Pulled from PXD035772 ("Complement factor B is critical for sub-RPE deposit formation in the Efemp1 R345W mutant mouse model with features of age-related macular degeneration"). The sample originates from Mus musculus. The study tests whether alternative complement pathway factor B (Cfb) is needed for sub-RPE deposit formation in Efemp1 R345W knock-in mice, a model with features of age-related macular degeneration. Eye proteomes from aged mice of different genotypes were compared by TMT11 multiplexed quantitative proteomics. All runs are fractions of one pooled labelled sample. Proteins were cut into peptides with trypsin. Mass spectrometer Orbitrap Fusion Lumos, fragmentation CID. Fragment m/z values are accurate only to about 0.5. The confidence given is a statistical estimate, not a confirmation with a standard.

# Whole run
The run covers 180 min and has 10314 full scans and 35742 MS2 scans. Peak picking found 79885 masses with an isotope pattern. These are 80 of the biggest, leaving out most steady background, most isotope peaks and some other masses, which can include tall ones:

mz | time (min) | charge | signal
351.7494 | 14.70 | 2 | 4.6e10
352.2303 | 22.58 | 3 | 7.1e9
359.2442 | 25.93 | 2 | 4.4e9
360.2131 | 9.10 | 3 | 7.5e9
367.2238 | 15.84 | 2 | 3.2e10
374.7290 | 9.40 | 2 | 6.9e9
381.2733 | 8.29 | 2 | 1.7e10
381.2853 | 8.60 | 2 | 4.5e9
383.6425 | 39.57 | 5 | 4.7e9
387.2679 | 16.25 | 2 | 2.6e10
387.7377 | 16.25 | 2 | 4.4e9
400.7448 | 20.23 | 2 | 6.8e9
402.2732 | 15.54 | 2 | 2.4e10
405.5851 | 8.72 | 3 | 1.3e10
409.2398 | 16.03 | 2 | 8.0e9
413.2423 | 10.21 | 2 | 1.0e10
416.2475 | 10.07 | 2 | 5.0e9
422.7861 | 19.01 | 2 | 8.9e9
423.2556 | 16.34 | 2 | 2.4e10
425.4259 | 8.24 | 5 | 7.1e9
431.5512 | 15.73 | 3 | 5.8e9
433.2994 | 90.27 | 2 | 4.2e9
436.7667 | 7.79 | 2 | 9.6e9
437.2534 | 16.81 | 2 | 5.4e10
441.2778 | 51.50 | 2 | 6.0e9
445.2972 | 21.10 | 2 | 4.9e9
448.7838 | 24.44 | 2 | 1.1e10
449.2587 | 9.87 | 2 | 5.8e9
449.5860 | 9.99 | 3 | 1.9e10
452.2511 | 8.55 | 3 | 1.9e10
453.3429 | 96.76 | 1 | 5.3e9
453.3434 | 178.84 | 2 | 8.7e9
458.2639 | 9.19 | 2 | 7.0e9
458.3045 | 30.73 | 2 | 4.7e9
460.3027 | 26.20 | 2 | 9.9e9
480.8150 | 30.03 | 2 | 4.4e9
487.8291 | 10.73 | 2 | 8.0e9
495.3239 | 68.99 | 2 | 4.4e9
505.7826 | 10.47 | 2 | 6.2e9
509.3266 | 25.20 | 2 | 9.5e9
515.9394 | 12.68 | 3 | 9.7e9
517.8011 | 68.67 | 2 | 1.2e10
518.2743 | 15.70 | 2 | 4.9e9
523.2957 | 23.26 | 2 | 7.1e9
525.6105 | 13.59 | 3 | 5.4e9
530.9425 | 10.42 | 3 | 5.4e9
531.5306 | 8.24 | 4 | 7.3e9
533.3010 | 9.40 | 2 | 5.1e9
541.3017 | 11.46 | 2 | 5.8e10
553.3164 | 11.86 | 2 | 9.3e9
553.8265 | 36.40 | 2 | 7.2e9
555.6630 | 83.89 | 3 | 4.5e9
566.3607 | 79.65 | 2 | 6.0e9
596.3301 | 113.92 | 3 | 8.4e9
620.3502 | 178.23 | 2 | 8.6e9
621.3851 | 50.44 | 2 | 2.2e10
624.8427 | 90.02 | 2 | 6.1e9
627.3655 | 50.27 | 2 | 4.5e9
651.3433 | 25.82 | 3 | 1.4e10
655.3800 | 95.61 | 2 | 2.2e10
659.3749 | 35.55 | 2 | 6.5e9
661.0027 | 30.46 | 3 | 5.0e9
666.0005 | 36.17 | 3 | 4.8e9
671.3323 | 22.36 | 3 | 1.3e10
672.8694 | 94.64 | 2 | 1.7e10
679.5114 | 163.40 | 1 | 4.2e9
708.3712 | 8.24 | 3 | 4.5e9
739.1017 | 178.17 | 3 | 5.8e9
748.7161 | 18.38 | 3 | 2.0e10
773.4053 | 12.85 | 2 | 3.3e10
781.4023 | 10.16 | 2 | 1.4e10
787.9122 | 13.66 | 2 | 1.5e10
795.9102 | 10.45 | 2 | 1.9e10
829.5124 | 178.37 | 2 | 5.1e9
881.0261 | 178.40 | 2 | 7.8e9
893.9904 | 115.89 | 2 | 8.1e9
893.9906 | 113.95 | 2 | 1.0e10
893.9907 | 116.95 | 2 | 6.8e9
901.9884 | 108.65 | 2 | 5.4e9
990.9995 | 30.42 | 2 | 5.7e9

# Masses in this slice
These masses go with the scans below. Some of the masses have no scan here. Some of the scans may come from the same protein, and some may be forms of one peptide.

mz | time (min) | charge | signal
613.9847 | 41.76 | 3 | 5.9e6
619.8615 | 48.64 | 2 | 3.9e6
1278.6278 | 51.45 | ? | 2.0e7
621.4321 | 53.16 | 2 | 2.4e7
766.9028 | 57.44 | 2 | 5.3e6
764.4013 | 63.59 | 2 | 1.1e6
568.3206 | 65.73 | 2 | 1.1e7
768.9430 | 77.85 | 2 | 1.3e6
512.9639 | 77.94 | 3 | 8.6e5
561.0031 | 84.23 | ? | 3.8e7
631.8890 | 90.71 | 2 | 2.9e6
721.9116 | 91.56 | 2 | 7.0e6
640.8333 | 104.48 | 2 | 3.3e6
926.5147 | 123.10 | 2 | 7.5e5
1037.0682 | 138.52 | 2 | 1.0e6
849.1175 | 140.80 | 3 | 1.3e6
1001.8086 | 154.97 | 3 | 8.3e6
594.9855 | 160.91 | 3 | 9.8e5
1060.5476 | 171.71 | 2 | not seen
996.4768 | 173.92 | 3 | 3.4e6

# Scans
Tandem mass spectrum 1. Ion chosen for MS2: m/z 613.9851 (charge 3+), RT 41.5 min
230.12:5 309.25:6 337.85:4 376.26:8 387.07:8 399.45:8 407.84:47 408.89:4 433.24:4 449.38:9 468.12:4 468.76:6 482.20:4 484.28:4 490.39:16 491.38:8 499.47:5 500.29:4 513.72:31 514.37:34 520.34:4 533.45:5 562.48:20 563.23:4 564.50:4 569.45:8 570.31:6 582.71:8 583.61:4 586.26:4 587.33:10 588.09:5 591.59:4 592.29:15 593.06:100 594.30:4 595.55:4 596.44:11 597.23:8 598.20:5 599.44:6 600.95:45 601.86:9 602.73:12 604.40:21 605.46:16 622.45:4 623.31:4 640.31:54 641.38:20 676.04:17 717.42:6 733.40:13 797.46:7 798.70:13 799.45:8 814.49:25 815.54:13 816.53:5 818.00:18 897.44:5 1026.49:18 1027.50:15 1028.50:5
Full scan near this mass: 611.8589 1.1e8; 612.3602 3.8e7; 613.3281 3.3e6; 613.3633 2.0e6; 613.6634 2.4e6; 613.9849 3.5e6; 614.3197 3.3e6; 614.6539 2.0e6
Best candidate: [+229.1629]-DHSAPC[+57.0215]EPLNNK[+229.1629], probability 0.99
From: ATP-binding cassette sub-family A member 9 (Abca9, Q8K449)
Fragment annotation: 376.26: y1, 490.39: y2, 604.40: y3, 717.42: y4, 814.49: y5, 407.84: y5^2, 600.95: y8^2, 482.20: b2, 569.45: b3, 640.31: b4, 897.44: b6, 449.38: b6^2, 1026.49: b7, 513.72: b7^2, 562.48: b8^2, 676.04: b10^2, 587.33: y3-17, 797.46: y5-17, 641.38: b4 M+1, 815.54: y5 M+1

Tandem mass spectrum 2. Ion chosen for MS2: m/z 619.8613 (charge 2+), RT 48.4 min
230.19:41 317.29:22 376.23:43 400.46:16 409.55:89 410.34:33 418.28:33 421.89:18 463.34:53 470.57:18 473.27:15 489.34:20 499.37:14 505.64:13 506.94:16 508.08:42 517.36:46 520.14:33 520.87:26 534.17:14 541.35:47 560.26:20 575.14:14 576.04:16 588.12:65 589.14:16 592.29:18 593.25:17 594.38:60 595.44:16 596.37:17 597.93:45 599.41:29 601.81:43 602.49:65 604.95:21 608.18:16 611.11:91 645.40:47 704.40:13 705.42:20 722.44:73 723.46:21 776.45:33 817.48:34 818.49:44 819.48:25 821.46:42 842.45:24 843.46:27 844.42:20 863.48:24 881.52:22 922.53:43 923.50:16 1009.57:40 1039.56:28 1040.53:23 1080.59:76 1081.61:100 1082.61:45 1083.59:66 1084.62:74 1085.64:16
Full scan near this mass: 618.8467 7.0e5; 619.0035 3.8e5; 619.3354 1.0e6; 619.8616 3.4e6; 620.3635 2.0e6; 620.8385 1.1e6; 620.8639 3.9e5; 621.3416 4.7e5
Best candidate: [+229.1629]-STVQMSK[+229.1629], probability 0.99
From: Secreted phosphoprotein 24 (Spp2, Q8K1I3)
Fragment annotation: 376.23: y1, 463.34: y2, 594.38: y3, 722.44: y4, 821.46: y5, 922.53: y6, 317.29: b1, 418.28: b2, 517.36: b3, 645.40: b4, 776.45: b5, 863.48: b6, 704.40: y4-18, 705.42: y4-17, 499.37: b3-18, 489.34: a3, 611.11: prec-18^2, 595.44: y3 M+1, 723.46: y4 M+1, 923.50: y6 M+1

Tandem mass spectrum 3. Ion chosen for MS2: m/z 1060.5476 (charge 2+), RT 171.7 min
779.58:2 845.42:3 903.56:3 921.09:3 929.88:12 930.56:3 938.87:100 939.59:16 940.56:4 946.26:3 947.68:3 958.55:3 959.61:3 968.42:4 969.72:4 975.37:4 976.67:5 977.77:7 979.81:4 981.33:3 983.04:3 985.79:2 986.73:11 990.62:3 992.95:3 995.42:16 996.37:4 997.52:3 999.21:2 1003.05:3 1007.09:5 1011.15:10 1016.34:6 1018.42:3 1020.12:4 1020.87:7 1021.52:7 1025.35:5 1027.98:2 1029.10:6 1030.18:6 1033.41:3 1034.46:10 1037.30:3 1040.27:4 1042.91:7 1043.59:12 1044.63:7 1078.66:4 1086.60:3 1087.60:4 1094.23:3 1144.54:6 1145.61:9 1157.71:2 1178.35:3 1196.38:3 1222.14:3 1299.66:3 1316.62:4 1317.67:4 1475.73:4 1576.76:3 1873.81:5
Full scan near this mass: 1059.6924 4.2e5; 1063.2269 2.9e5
Best candidate: [+229.1629]-VATAQDDITGDGTTSNVLI, probability 0.60; alternatively something else, probability 0.40
From: T-complex protein 1 subunit zeta (Cct6a, P80317), if the peptide is right
Fragment annotation: 930.56: b7, 1043.59: b8, 1144.54: b9, 1316.62: b11, 958.55: y10-18, 1299.66: b11-17, 1044.63: b8 M+1

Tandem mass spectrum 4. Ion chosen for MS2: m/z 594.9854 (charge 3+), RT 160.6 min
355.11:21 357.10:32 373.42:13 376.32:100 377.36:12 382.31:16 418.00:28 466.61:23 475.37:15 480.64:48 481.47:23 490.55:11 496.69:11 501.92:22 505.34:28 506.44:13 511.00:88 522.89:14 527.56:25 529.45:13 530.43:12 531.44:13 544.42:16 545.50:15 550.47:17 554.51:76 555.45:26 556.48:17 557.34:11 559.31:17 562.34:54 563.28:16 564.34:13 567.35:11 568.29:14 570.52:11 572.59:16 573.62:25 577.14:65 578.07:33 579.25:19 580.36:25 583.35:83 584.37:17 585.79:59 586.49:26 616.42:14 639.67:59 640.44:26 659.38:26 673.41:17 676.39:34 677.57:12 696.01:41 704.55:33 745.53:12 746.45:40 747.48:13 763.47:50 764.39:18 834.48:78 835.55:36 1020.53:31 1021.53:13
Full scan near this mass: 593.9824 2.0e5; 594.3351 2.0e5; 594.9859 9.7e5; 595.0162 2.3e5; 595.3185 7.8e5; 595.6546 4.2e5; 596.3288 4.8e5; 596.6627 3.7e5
Best candidate: [+229.1629]-DGTLFAWSNGEK[+229.1629], probability 0.99
From: Eukaryotic translation initiation factor 2A (Eif2a, Q8BJW6)
Fragment annotation: 376.32: y1, 505.34: y2, 562.34: y3, 676.39: y4, 616.42: b4, 834.48: b6, 418.00: b6^2, 554.51: b8^2, 639.67: b10^2, 704.55: b11^2, 659.38: y4-17, 382.31: y5^2 or b5^2, 475.37: y6^2 or a3, 501.92: b7-18^2 or y7-18^2, 511.00: y7^2 or b7^2, 763.47: y5 or b5, 1020.53: y7 or b7, 377.36: y1 M+1, 563.28: y3 M+1, 677.57: y4 M+1, 835.55: b6 M+1

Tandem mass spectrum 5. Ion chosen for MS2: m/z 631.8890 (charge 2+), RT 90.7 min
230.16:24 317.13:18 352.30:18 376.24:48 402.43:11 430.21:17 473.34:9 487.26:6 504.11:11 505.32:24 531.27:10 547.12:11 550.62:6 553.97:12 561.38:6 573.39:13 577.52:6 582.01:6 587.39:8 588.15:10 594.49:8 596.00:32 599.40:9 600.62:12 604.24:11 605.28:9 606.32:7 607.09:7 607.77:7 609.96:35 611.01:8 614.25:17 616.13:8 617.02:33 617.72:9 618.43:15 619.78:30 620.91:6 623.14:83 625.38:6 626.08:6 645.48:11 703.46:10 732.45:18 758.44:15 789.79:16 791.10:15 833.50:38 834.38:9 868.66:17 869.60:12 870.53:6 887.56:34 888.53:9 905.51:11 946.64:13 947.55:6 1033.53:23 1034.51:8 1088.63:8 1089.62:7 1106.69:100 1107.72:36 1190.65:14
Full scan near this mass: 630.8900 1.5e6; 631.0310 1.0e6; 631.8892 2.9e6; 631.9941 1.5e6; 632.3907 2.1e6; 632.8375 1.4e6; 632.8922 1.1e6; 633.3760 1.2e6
Best candidate: [+229.1629]-SITNLEK[+229.1629], probability 0.50; alternatively [+229.1629]-SLTNLEK[+229.1629], probability 0.50
Leucine and isoleucine cannot be told apart here.
From: Chromobox protein homolog 8 (Cbx8, Q9QXV1)
Fragment annotation (top candidate): 376.24: y1, 505.32: y2, 618.43: y3, 732.45: y4, 833.50: y5, 946.64: y6, 317.13: b1, 430.21: b2, 531.27: b3, 645.48: b4, 758.44: b5, 887.56: b6, 487.26: y2-18, 402.43: a2, 623.14: prec-18^2, 834.38: y5 M+1, 888.53: b6 M+1, 947.55: y6 M+1

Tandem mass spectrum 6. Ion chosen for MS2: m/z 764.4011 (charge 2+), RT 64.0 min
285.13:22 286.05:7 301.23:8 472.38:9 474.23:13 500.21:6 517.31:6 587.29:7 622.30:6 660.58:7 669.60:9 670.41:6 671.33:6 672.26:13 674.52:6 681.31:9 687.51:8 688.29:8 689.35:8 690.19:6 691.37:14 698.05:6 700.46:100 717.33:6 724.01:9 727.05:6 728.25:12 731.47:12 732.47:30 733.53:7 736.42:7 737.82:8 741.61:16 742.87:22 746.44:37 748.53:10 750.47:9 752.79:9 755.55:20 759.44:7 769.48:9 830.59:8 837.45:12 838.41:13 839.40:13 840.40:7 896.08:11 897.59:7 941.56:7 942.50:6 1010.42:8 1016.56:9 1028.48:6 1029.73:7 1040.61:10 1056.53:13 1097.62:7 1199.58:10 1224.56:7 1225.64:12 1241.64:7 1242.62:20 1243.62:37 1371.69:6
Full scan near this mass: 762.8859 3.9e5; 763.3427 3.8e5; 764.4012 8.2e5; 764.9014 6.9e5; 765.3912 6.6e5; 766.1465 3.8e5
Best candidate: [+229.1629]-VGNSGDAPELSPR, probability 0.98
From: Leucine zipper protein 1 (Luzp1, Q8R4U7)
Fragment annotation: 769.48: y7, 941.56: y9, 1028.48: y10, 1199.58: y12, 500.21: b3, 587.29: b4, 759.44: b6, 830.59: b7, 1056.53: b9, 681.31: y6-17, 1010.42: y10-18, 301.23: a1, 472.38: y4 or a3, 755.55: prec-18^2

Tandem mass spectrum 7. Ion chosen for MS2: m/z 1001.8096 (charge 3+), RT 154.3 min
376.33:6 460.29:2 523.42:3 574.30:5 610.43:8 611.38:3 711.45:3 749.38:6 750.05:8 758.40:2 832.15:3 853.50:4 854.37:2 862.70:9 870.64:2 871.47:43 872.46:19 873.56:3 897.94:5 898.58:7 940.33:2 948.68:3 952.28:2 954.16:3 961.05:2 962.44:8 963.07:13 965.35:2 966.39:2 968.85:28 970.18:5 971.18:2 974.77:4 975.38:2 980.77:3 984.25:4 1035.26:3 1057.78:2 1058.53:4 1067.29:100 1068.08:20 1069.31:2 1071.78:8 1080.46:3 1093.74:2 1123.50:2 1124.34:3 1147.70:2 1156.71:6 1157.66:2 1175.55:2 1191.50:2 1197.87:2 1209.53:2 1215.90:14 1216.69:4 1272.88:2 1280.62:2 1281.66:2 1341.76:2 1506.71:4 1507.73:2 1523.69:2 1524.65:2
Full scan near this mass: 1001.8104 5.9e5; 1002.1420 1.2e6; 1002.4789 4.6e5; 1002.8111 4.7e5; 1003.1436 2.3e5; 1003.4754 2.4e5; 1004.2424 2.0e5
Best candidate: [+229.1629]-DDNPSLPPFERPEAEAM[+15.9949]C[+47.9847]TSFK[+229.1629], probability 0.90
From: Albumin (Alb, P07724)
Fragment annotation: 376.33: y1, 523.42: y2, 610.43: y3, 711.45: y4, 1080.46: y7, 1209.53: y8, 1280.62: y9, 1506.71: y11, 832.15: y12^2, 970.18: y14^2, 1067.29: y16^2, 1215.90: y19^2, 460.29: b2, 574.30: b3, 758.40: b5, 871.47: b6, 1341.76: b10, 862.70: b13^2, 897.94: b14^2, 962.44: b15^2, 1071.78: b17^2, 611.38: y3 M+1, 872.46: b6 M+1, 1507.73: y11 M+1

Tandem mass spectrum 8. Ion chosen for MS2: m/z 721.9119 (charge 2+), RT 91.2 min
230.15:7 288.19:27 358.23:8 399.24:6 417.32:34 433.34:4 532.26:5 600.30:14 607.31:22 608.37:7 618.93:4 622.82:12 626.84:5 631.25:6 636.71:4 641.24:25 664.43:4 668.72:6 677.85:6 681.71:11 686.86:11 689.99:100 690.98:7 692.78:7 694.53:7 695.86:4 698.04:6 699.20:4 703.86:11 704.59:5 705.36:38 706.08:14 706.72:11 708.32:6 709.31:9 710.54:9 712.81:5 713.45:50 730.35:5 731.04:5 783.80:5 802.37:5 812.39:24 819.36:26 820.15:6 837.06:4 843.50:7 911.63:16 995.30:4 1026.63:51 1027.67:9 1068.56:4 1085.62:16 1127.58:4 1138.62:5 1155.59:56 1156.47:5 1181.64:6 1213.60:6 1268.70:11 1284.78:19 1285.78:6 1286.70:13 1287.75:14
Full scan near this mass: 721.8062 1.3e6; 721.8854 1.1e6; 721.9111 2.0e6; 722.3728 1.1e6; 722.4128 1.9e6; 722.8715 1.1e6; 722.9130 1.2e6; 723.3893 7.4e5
Best candidate: [+229.1629]-QNQIVVDEIR, probability 0.99
From: Myeloperoxidase (Mpo, P11247)
Fragment annotation: 288.19: y2, 417.32: y3, 532.26: y4, 730.35: y6, 843.50: y7, 1085.62: y9, 358.23: b1, 600.30: b3, 812.39: b5, 911.63: b6, 1026.63: b7, 1155.59: b8, 1268.70: b9, 399.24: y3-18, 1068.56: y9-17, 1138.62: b8-17, 1027.67: b7 M+1, 1156.47: b8 M+1

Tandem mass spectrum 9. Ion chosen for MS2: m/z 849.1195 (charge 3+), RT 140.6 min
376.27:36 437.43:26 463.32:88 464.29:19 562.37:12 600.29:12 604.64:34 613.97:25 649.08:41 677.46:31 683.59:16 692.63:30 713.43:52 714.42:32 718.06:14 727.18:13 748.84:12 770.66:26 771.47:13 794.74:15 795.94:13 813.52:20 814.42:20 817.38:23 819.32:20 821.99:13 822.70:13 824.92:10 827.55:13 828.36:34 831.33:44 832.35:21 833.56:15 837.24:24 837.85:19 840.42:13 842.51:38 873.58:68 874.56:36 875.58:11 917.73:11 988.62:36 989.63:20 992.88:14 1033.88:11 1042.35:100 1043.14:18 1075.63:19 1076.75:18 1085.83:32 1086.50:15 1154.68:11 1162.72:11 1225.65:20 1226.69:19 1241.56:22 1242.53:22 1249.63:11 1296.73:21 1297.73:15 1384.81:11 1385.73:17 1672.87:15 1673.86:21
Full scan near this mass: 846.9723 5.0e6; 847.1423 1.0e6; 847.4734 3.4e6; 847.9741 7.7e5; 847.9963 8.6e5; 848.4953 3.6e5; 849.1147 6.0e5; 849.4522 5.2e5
Best candidate: [+229.1629]-EAGLLEPNTAASSSDPVDVSK[+229.1629], probability 0.99
From: NHS-like protein 1 (Nhsl1, Q8CAF4)
Fragment annotation: 376.27: y1, 463.32: y2, 562.37: y3, 677.46: y4, 873.58: y6, 437.43: y6^2, 988.62: y7, 1075.63: y8, 1162.72: y9, 1249.63: y10, 600.29: b4, 713.43: b5, 842.51: b6, 1154.68: b9, 1225.65: b10, 1296.73: b11, 649.08: b11^2, 692.63: b12^2, 1672.87: b15, 837.24: b15^2, 992.88: b18^2, 1042.35: b19^2, 1085.83: b20^2, 604.64: b10-18^2, 683.59: b12-18^2, 770.66: b14-18^2, 464.29: y2 M+1, 714.42: b5 M+1, 874.56: y6 M+1, 989.63: y7 M+1, 1226.69: b10 M+1, 1297.73: b11 M+1

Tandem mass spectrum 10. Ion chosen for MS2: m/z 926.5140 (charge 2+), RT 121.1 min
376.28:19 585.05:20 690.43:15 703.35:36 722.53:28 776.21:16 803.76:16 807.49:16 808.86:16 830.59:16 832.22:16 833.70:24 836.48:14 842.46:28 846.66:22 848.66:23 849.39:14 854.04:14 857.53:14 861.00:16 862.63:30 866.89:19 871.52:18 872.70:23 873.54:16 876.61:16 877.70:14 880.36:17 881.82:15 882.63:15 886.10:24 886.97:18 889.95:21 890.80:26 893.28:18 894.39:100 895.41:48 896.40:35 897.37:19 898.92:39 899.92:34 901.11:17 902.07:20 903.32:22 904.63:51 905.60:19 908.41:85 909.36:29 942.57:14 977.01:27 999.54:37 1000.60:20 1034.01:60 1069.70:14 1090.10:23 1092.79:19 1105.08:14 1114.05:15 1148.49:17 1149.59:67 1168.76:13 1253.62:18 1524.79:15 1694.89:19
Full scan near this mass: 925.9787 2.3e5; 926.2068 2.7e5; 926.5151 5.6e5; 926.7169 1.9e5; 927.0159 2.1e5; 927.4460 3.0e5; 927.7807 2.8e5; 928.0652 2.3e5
Best candidate: [+229.1629]-VSGTEGPFGTSNIK[+229.1629], probability 0.90
From: Nischarin (Nisch, Q80TM9)
Fragment annotation: 376.28: y1, 690.43: y4, 848.66: y6, 1092.79: y8, 1149.59: y9, 703.35: b5, 857.53: b7

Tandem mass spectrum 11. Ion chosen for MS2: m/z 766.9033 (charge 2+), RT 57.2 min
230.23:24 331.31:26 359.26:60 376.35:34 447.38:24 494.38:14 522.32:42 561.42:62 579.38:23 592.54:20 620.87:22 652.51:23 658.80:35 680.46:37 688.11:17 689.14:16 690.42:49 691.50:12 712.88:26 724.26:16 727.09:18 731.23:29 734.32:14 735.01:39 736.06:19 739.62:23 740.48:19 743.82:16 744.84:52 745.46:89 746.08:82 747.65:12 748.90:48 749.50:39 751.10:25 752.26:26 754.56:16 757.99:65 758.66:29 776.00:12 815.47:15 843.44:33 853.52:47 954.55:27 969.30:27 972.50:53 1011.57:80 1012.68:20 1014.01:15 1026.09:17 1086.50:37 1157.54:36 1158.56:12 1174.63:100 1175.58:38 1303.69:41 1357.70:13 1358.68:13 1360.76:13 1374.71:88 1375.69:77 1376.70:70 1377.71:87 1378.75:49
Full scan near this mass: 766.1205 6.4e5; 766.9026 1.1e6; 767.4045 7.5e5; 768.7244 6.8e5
Best candidate: [+229.1629]-EYGTYENAK[+229.1629], probability 0.99
From: Carbonic anhydrase 6 (Ca6, P18761)
Fragment annotation: 376.35: y1, 447.38: y2, 561.42: y3, 690.42: y4, 853.52: y5, 954.55: y6, 1011.57: y7, 1174.63: y8, 359.26: b1, 522.32: b2, 579.38: b3, 680.46: b4, 843.44: b5, 972.50: b6, 1086.50: b7, 1157.54: b8, 331.31: a1, 494.38: a2, 815.47: a5, 757.99: prec-18^2, 691.50: y4 M+1, 1012.68: y7 M+1, 1158.56: b8 M+1, 1175.58: y8 M+1

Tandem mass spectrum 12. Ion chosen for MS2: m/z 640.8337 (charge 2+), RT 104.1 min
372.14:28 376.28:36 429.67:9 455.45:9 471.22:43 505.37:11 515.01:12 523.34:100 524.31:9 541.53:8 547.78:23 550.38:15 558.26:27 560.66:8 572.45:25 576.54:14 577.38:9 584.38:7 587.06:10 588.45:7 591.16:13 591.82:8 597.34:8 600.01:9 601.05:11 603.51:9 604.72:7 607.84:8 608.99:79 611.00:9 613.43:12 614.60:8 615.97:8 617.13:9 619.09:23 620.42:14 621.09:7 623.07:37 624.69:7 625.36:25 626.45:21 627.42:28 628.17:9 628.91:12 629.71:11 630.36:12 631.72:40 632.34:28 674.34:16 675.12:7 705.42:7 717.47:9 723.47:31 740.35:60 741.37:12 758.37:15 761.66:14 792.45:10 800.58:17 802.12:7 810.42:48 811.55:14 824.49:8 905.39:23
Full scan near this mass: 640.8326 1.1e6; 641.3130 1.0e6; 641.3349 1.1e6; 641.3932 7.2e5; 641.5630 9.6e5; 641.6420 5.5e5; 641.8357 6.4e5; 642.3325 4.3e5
Best candidate: [+42.0106]-AEEVSSLM[+15.9949]K[+229.1629], probability 0.99
From: 7-methylguanosine phosphate-specific 5'-nucleotidase (Nt5c3b, Q3UFY7)
Fragment annotation: 376.28: y1, 523.34: y2, 723.47: y4, 810.42: y5, 455.45: y6^2, 584.38: y8^2, 372.14: b3, 471.22: b4, 558.26: b5, 758.37: b7, 905.39: b8, 705.42: y4-18, 792.45: y5-18, 740.35: b7-18, 631.72: prec-18^2, 524.31: y2 M+1, 741.37: b7-18 M+1, 811.55: y5 M+1

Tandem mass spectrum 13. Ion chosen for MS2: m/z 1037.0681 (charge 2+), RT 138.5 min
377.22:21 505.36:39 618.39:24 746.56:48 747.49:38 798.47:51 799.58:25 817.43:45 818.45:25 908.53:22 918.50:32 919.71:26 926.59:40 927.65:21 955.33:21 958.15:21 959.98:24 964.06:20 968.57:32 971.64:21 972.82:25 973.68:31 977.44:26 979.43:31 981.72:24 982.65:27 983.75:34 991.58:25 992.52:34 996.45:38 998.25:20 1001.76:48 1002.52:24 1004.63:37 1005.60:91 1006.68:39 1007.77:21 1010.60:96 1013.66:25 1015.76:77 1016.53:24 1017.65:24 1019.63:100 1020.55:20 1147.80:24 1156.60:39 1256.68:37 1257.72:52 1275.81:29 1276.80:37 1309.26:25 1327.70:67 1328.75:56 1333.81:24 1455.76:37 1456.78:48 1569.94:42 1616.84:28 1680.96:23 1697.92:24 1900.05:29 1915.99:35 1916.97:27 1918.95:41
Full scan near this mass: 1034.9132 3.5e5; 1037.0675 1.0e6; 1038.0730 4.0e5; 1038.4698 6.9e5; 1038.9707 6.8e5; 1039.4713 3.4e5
Best candidate: [+229.1629]-FQLQATTQQGPGEAIVR, probability 0.99
From: Neural cell adhesion molecule L1 (L1cam, Q6PGJ3)
Fragment annotation: 798.47: y8, 926.59: y9, 1256.68: y12, 1327.70: y13, 1455.76: y14, 377.22: b1, 505.36: b2, 618.39: b3, 746.56: b4, 817.43: b5, 918.50: b6, 1019.63: b7, 1147.80: b8, 1275.81: b9, 908.53: y9-18, 1257.72: b9-18, 991.58: a7, 818.45: b5 M+1, 927.65: y9 M+1, 1020.55: b7 M+1, 1328.75: y13 M+1

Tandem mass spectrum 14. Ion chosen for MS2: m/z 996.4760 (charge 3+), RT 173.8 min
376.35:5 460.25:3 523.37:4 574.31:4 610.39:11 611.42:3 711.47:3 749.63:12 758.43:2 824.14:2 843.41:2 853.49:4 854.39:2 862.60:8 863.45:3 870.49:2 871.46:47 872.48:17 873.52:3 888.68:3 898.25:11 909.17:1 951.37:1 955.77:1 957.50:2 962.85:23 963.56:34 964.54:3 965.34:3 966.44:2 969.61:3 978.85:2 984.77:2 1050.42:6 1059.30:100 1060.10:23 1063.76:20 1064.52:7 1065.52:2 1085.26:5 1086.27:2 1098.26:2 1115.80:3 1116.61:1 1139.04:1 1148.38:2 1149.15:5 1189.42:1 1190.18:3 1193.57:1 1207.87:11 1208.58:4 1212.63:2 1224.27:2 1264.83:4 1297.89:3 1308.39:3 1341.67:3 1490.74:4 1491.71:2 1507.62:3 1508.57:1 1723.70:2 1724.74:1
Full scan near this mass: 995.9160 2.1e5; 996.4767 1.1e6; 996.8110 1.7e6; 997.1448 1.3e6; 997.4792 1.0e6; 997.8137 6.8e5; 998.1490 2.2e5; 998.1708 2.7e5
Against scan 7, this peptide measures about 16.00 Da lighter. Recurring here: that scan's b6, b10, b14^2, b15^2, y1, y2, y3 and y4. Shifted by that mass, divided by the ion's charge: that scan's b17^2 to 1063.76, y8 to 1193.57, y11 to 1490.74, y16^2 to 1059.30, y19^2 to 1207.87.
Best candidate: [+229.1629]-DDNPSLPPFERPEAEAMC[+47.9847]TSFK[+229.1629], probability 0.90
From: Albumin (Alb, P07724)
Fragment annotation: 376.35: y1, 523.37: y2, 610.39: y3, 711.47: y4, 1193.57: y8, 1490.74: y11, 888.68: y13^2, 1059.30: y16^2, 1115.80: y17^2, 1207.87: y19^2, 1264.83: y20^2, 460.25: b2, 574.31: b3, 758.43: b5, 871.46: b6, 1212.63: b9, 1341.67: b10, 749.63: b11^2, 898.25: b14^2, 962.85: b15^2, 1063.76: b17^2, 862.60: b13^2 or y5, 611.42: y3 M+1, 872.48: b6 M+1, 1491.71: y11 M+1

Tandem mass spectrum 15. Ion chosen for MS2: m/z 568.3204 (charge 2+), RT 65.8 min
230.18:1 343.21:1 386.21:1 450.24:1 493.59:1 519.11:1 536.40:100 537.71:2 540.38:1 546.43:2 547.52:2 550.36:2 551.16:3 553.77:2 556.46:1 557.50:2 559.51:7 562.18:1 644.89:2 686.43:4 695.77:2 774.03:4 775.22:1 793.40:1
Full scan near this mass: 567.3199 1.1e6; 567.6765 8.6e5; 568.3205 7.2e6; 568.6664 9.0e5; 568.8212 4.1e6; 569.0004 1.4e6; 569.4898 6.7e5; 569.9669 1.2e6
Best candidate: [+229.1629]-LTLEM[+15.9949]QR, probability 0.90
From: Proline dehydrogenase 1, mitochondrial (Prodh, Q9WU79)
Fragment annotation: 450.24: y3, 557.50: b3, 686.43: b4, 559.51: prec-18^2

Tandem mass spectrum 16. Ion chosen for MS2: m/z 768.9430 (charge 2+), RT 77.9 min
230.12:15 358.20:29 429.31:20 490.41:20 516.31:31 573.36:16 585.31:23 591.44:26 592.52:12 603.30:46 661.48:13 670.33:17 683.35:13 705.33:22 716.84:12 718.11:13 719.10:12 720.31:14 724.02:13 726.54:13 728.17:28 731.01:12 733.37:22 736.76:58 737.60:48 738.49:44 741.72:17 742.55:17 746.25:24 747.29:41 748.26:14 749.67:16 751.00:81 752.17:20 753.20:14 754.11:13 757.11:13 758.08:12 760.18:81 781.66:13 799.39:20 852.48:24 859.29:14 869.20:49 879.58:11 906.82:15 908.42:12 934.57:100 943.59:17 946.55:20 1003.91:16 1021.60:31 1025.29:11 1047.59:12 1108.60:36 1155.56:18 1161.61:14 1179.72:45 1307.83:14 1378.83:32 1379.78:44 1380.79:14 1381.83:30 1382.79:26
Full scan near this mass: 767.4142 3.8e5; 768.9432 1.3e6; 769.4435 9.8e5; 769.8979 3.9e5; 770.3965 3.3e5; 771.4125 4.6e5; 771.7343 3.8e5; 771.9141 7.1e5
Best candidate: [+229.1629]-QASSPVFTNK[+229.1629], probability 0.99
From: Leucine zipper protein 1 (Luzp1, Q8R4U7)
Fragment annotation: 490.41: y2, 591.44: y3, 738.49: y4, 934.57: y6, 1021.60: y7, 1108.60: y8, 1179.72: y9, 358.20: b1, 429.31: b2, 516.31: b3, 603.30: b4, 799.39: b6, 946.55: b7, 1047.59: b8, 1161.61: b9, 573.36: y3-18, 585.31: b4-18, 683.35: b5-17, 760.18: prec-18^2, 592.52: y3 M+1

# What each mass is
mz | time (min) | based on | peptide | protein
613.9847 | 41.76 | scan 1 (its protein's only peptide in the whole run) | [+229.1629]-DHSAPC[+57.0215]EPLNNK[+229.1629] | Abca9 (rests on one peptide)
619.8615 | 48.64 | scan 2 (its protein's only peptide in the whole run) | [+229.1629]-STVQMSK[+229.1629] | Spp2 (rests on one peptide)
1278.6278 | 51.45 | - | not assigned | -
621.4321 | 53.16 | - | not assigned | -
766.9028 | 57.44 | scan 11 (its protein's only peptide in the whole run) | [+229.1629]-EYGTYENAK[+229.1629] | Ca6 (rests on one peptide)
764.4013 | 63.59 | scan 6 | [+229.1629]-VGNSGDAPELSPR | Luzp1
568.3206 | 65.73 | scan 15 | [+229.1629]-LTLEM[+15.9949]QR | Prodh
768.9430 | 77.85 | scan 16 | [+229.1629]-QASSPVFTNK[+229.1629] | Luzp1
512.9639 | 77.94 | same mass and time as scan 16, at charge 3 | [+229.1629]-QASSPVFTNK[+229.1629] | Luzp1
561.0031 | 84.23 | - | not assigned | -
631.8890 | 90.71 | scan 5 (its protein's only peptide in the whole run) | [+229.1629]-SITNLEK[+229.1629] (I or L uncertain) | Cbx8 (rests on one peptide)
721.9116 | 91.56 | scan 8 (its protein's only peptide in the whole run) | [+229.1629]-QNQIVVDEIR | Mpo (rests on one peptide)
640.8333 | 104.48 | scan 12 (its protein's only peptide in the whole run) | [+42.0106]-AEEVSSLM[+15.9949]K[+229.1629] | Nt5c3b (rests on one peptide)
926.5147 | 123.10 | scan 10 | [+229.1629]-VSGTEGPFGTSNIK[+229.1629] | Nisch
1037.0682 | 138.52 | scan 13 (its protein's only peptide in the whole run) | [+229.1629]-FQLQATTQQGPGEAIVR | L1cam (rests on one peptide)
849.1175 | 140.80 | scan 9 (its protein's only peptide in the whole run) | [+229.1629]-EAGLLEPNTAASSSDPVDVSK[+229.1629] | Nhsl1 (rests on one peptide)
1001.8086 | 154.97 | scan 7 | [+229.1629]-DDNPSLPPFERPEAEAM[+15.9949]C[+47.9847]TSFK[+229.1629] | Alb
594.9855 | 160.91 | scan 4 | [+229.1629]-DGTLFAWSNGEK[+229.1629] | Eif2a
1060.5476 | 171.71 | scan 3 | [+229.1629]-VATAQDDITGDGTTSNVLI (uncertain) | Cct6a, if the peptide is right
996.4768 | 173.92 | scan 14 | [+229.1629]-DDNPSLPPFERPEAEAMC[+47.9847]TSFK[+229.1629] | Alb

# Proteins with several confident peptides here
- Scans 6 and 16: 2 peptides of Leucine zipper protein 1 (Luzp1, Q8R4U7). These scans cover residues 421-430 and 972-984 of its 1068 residues.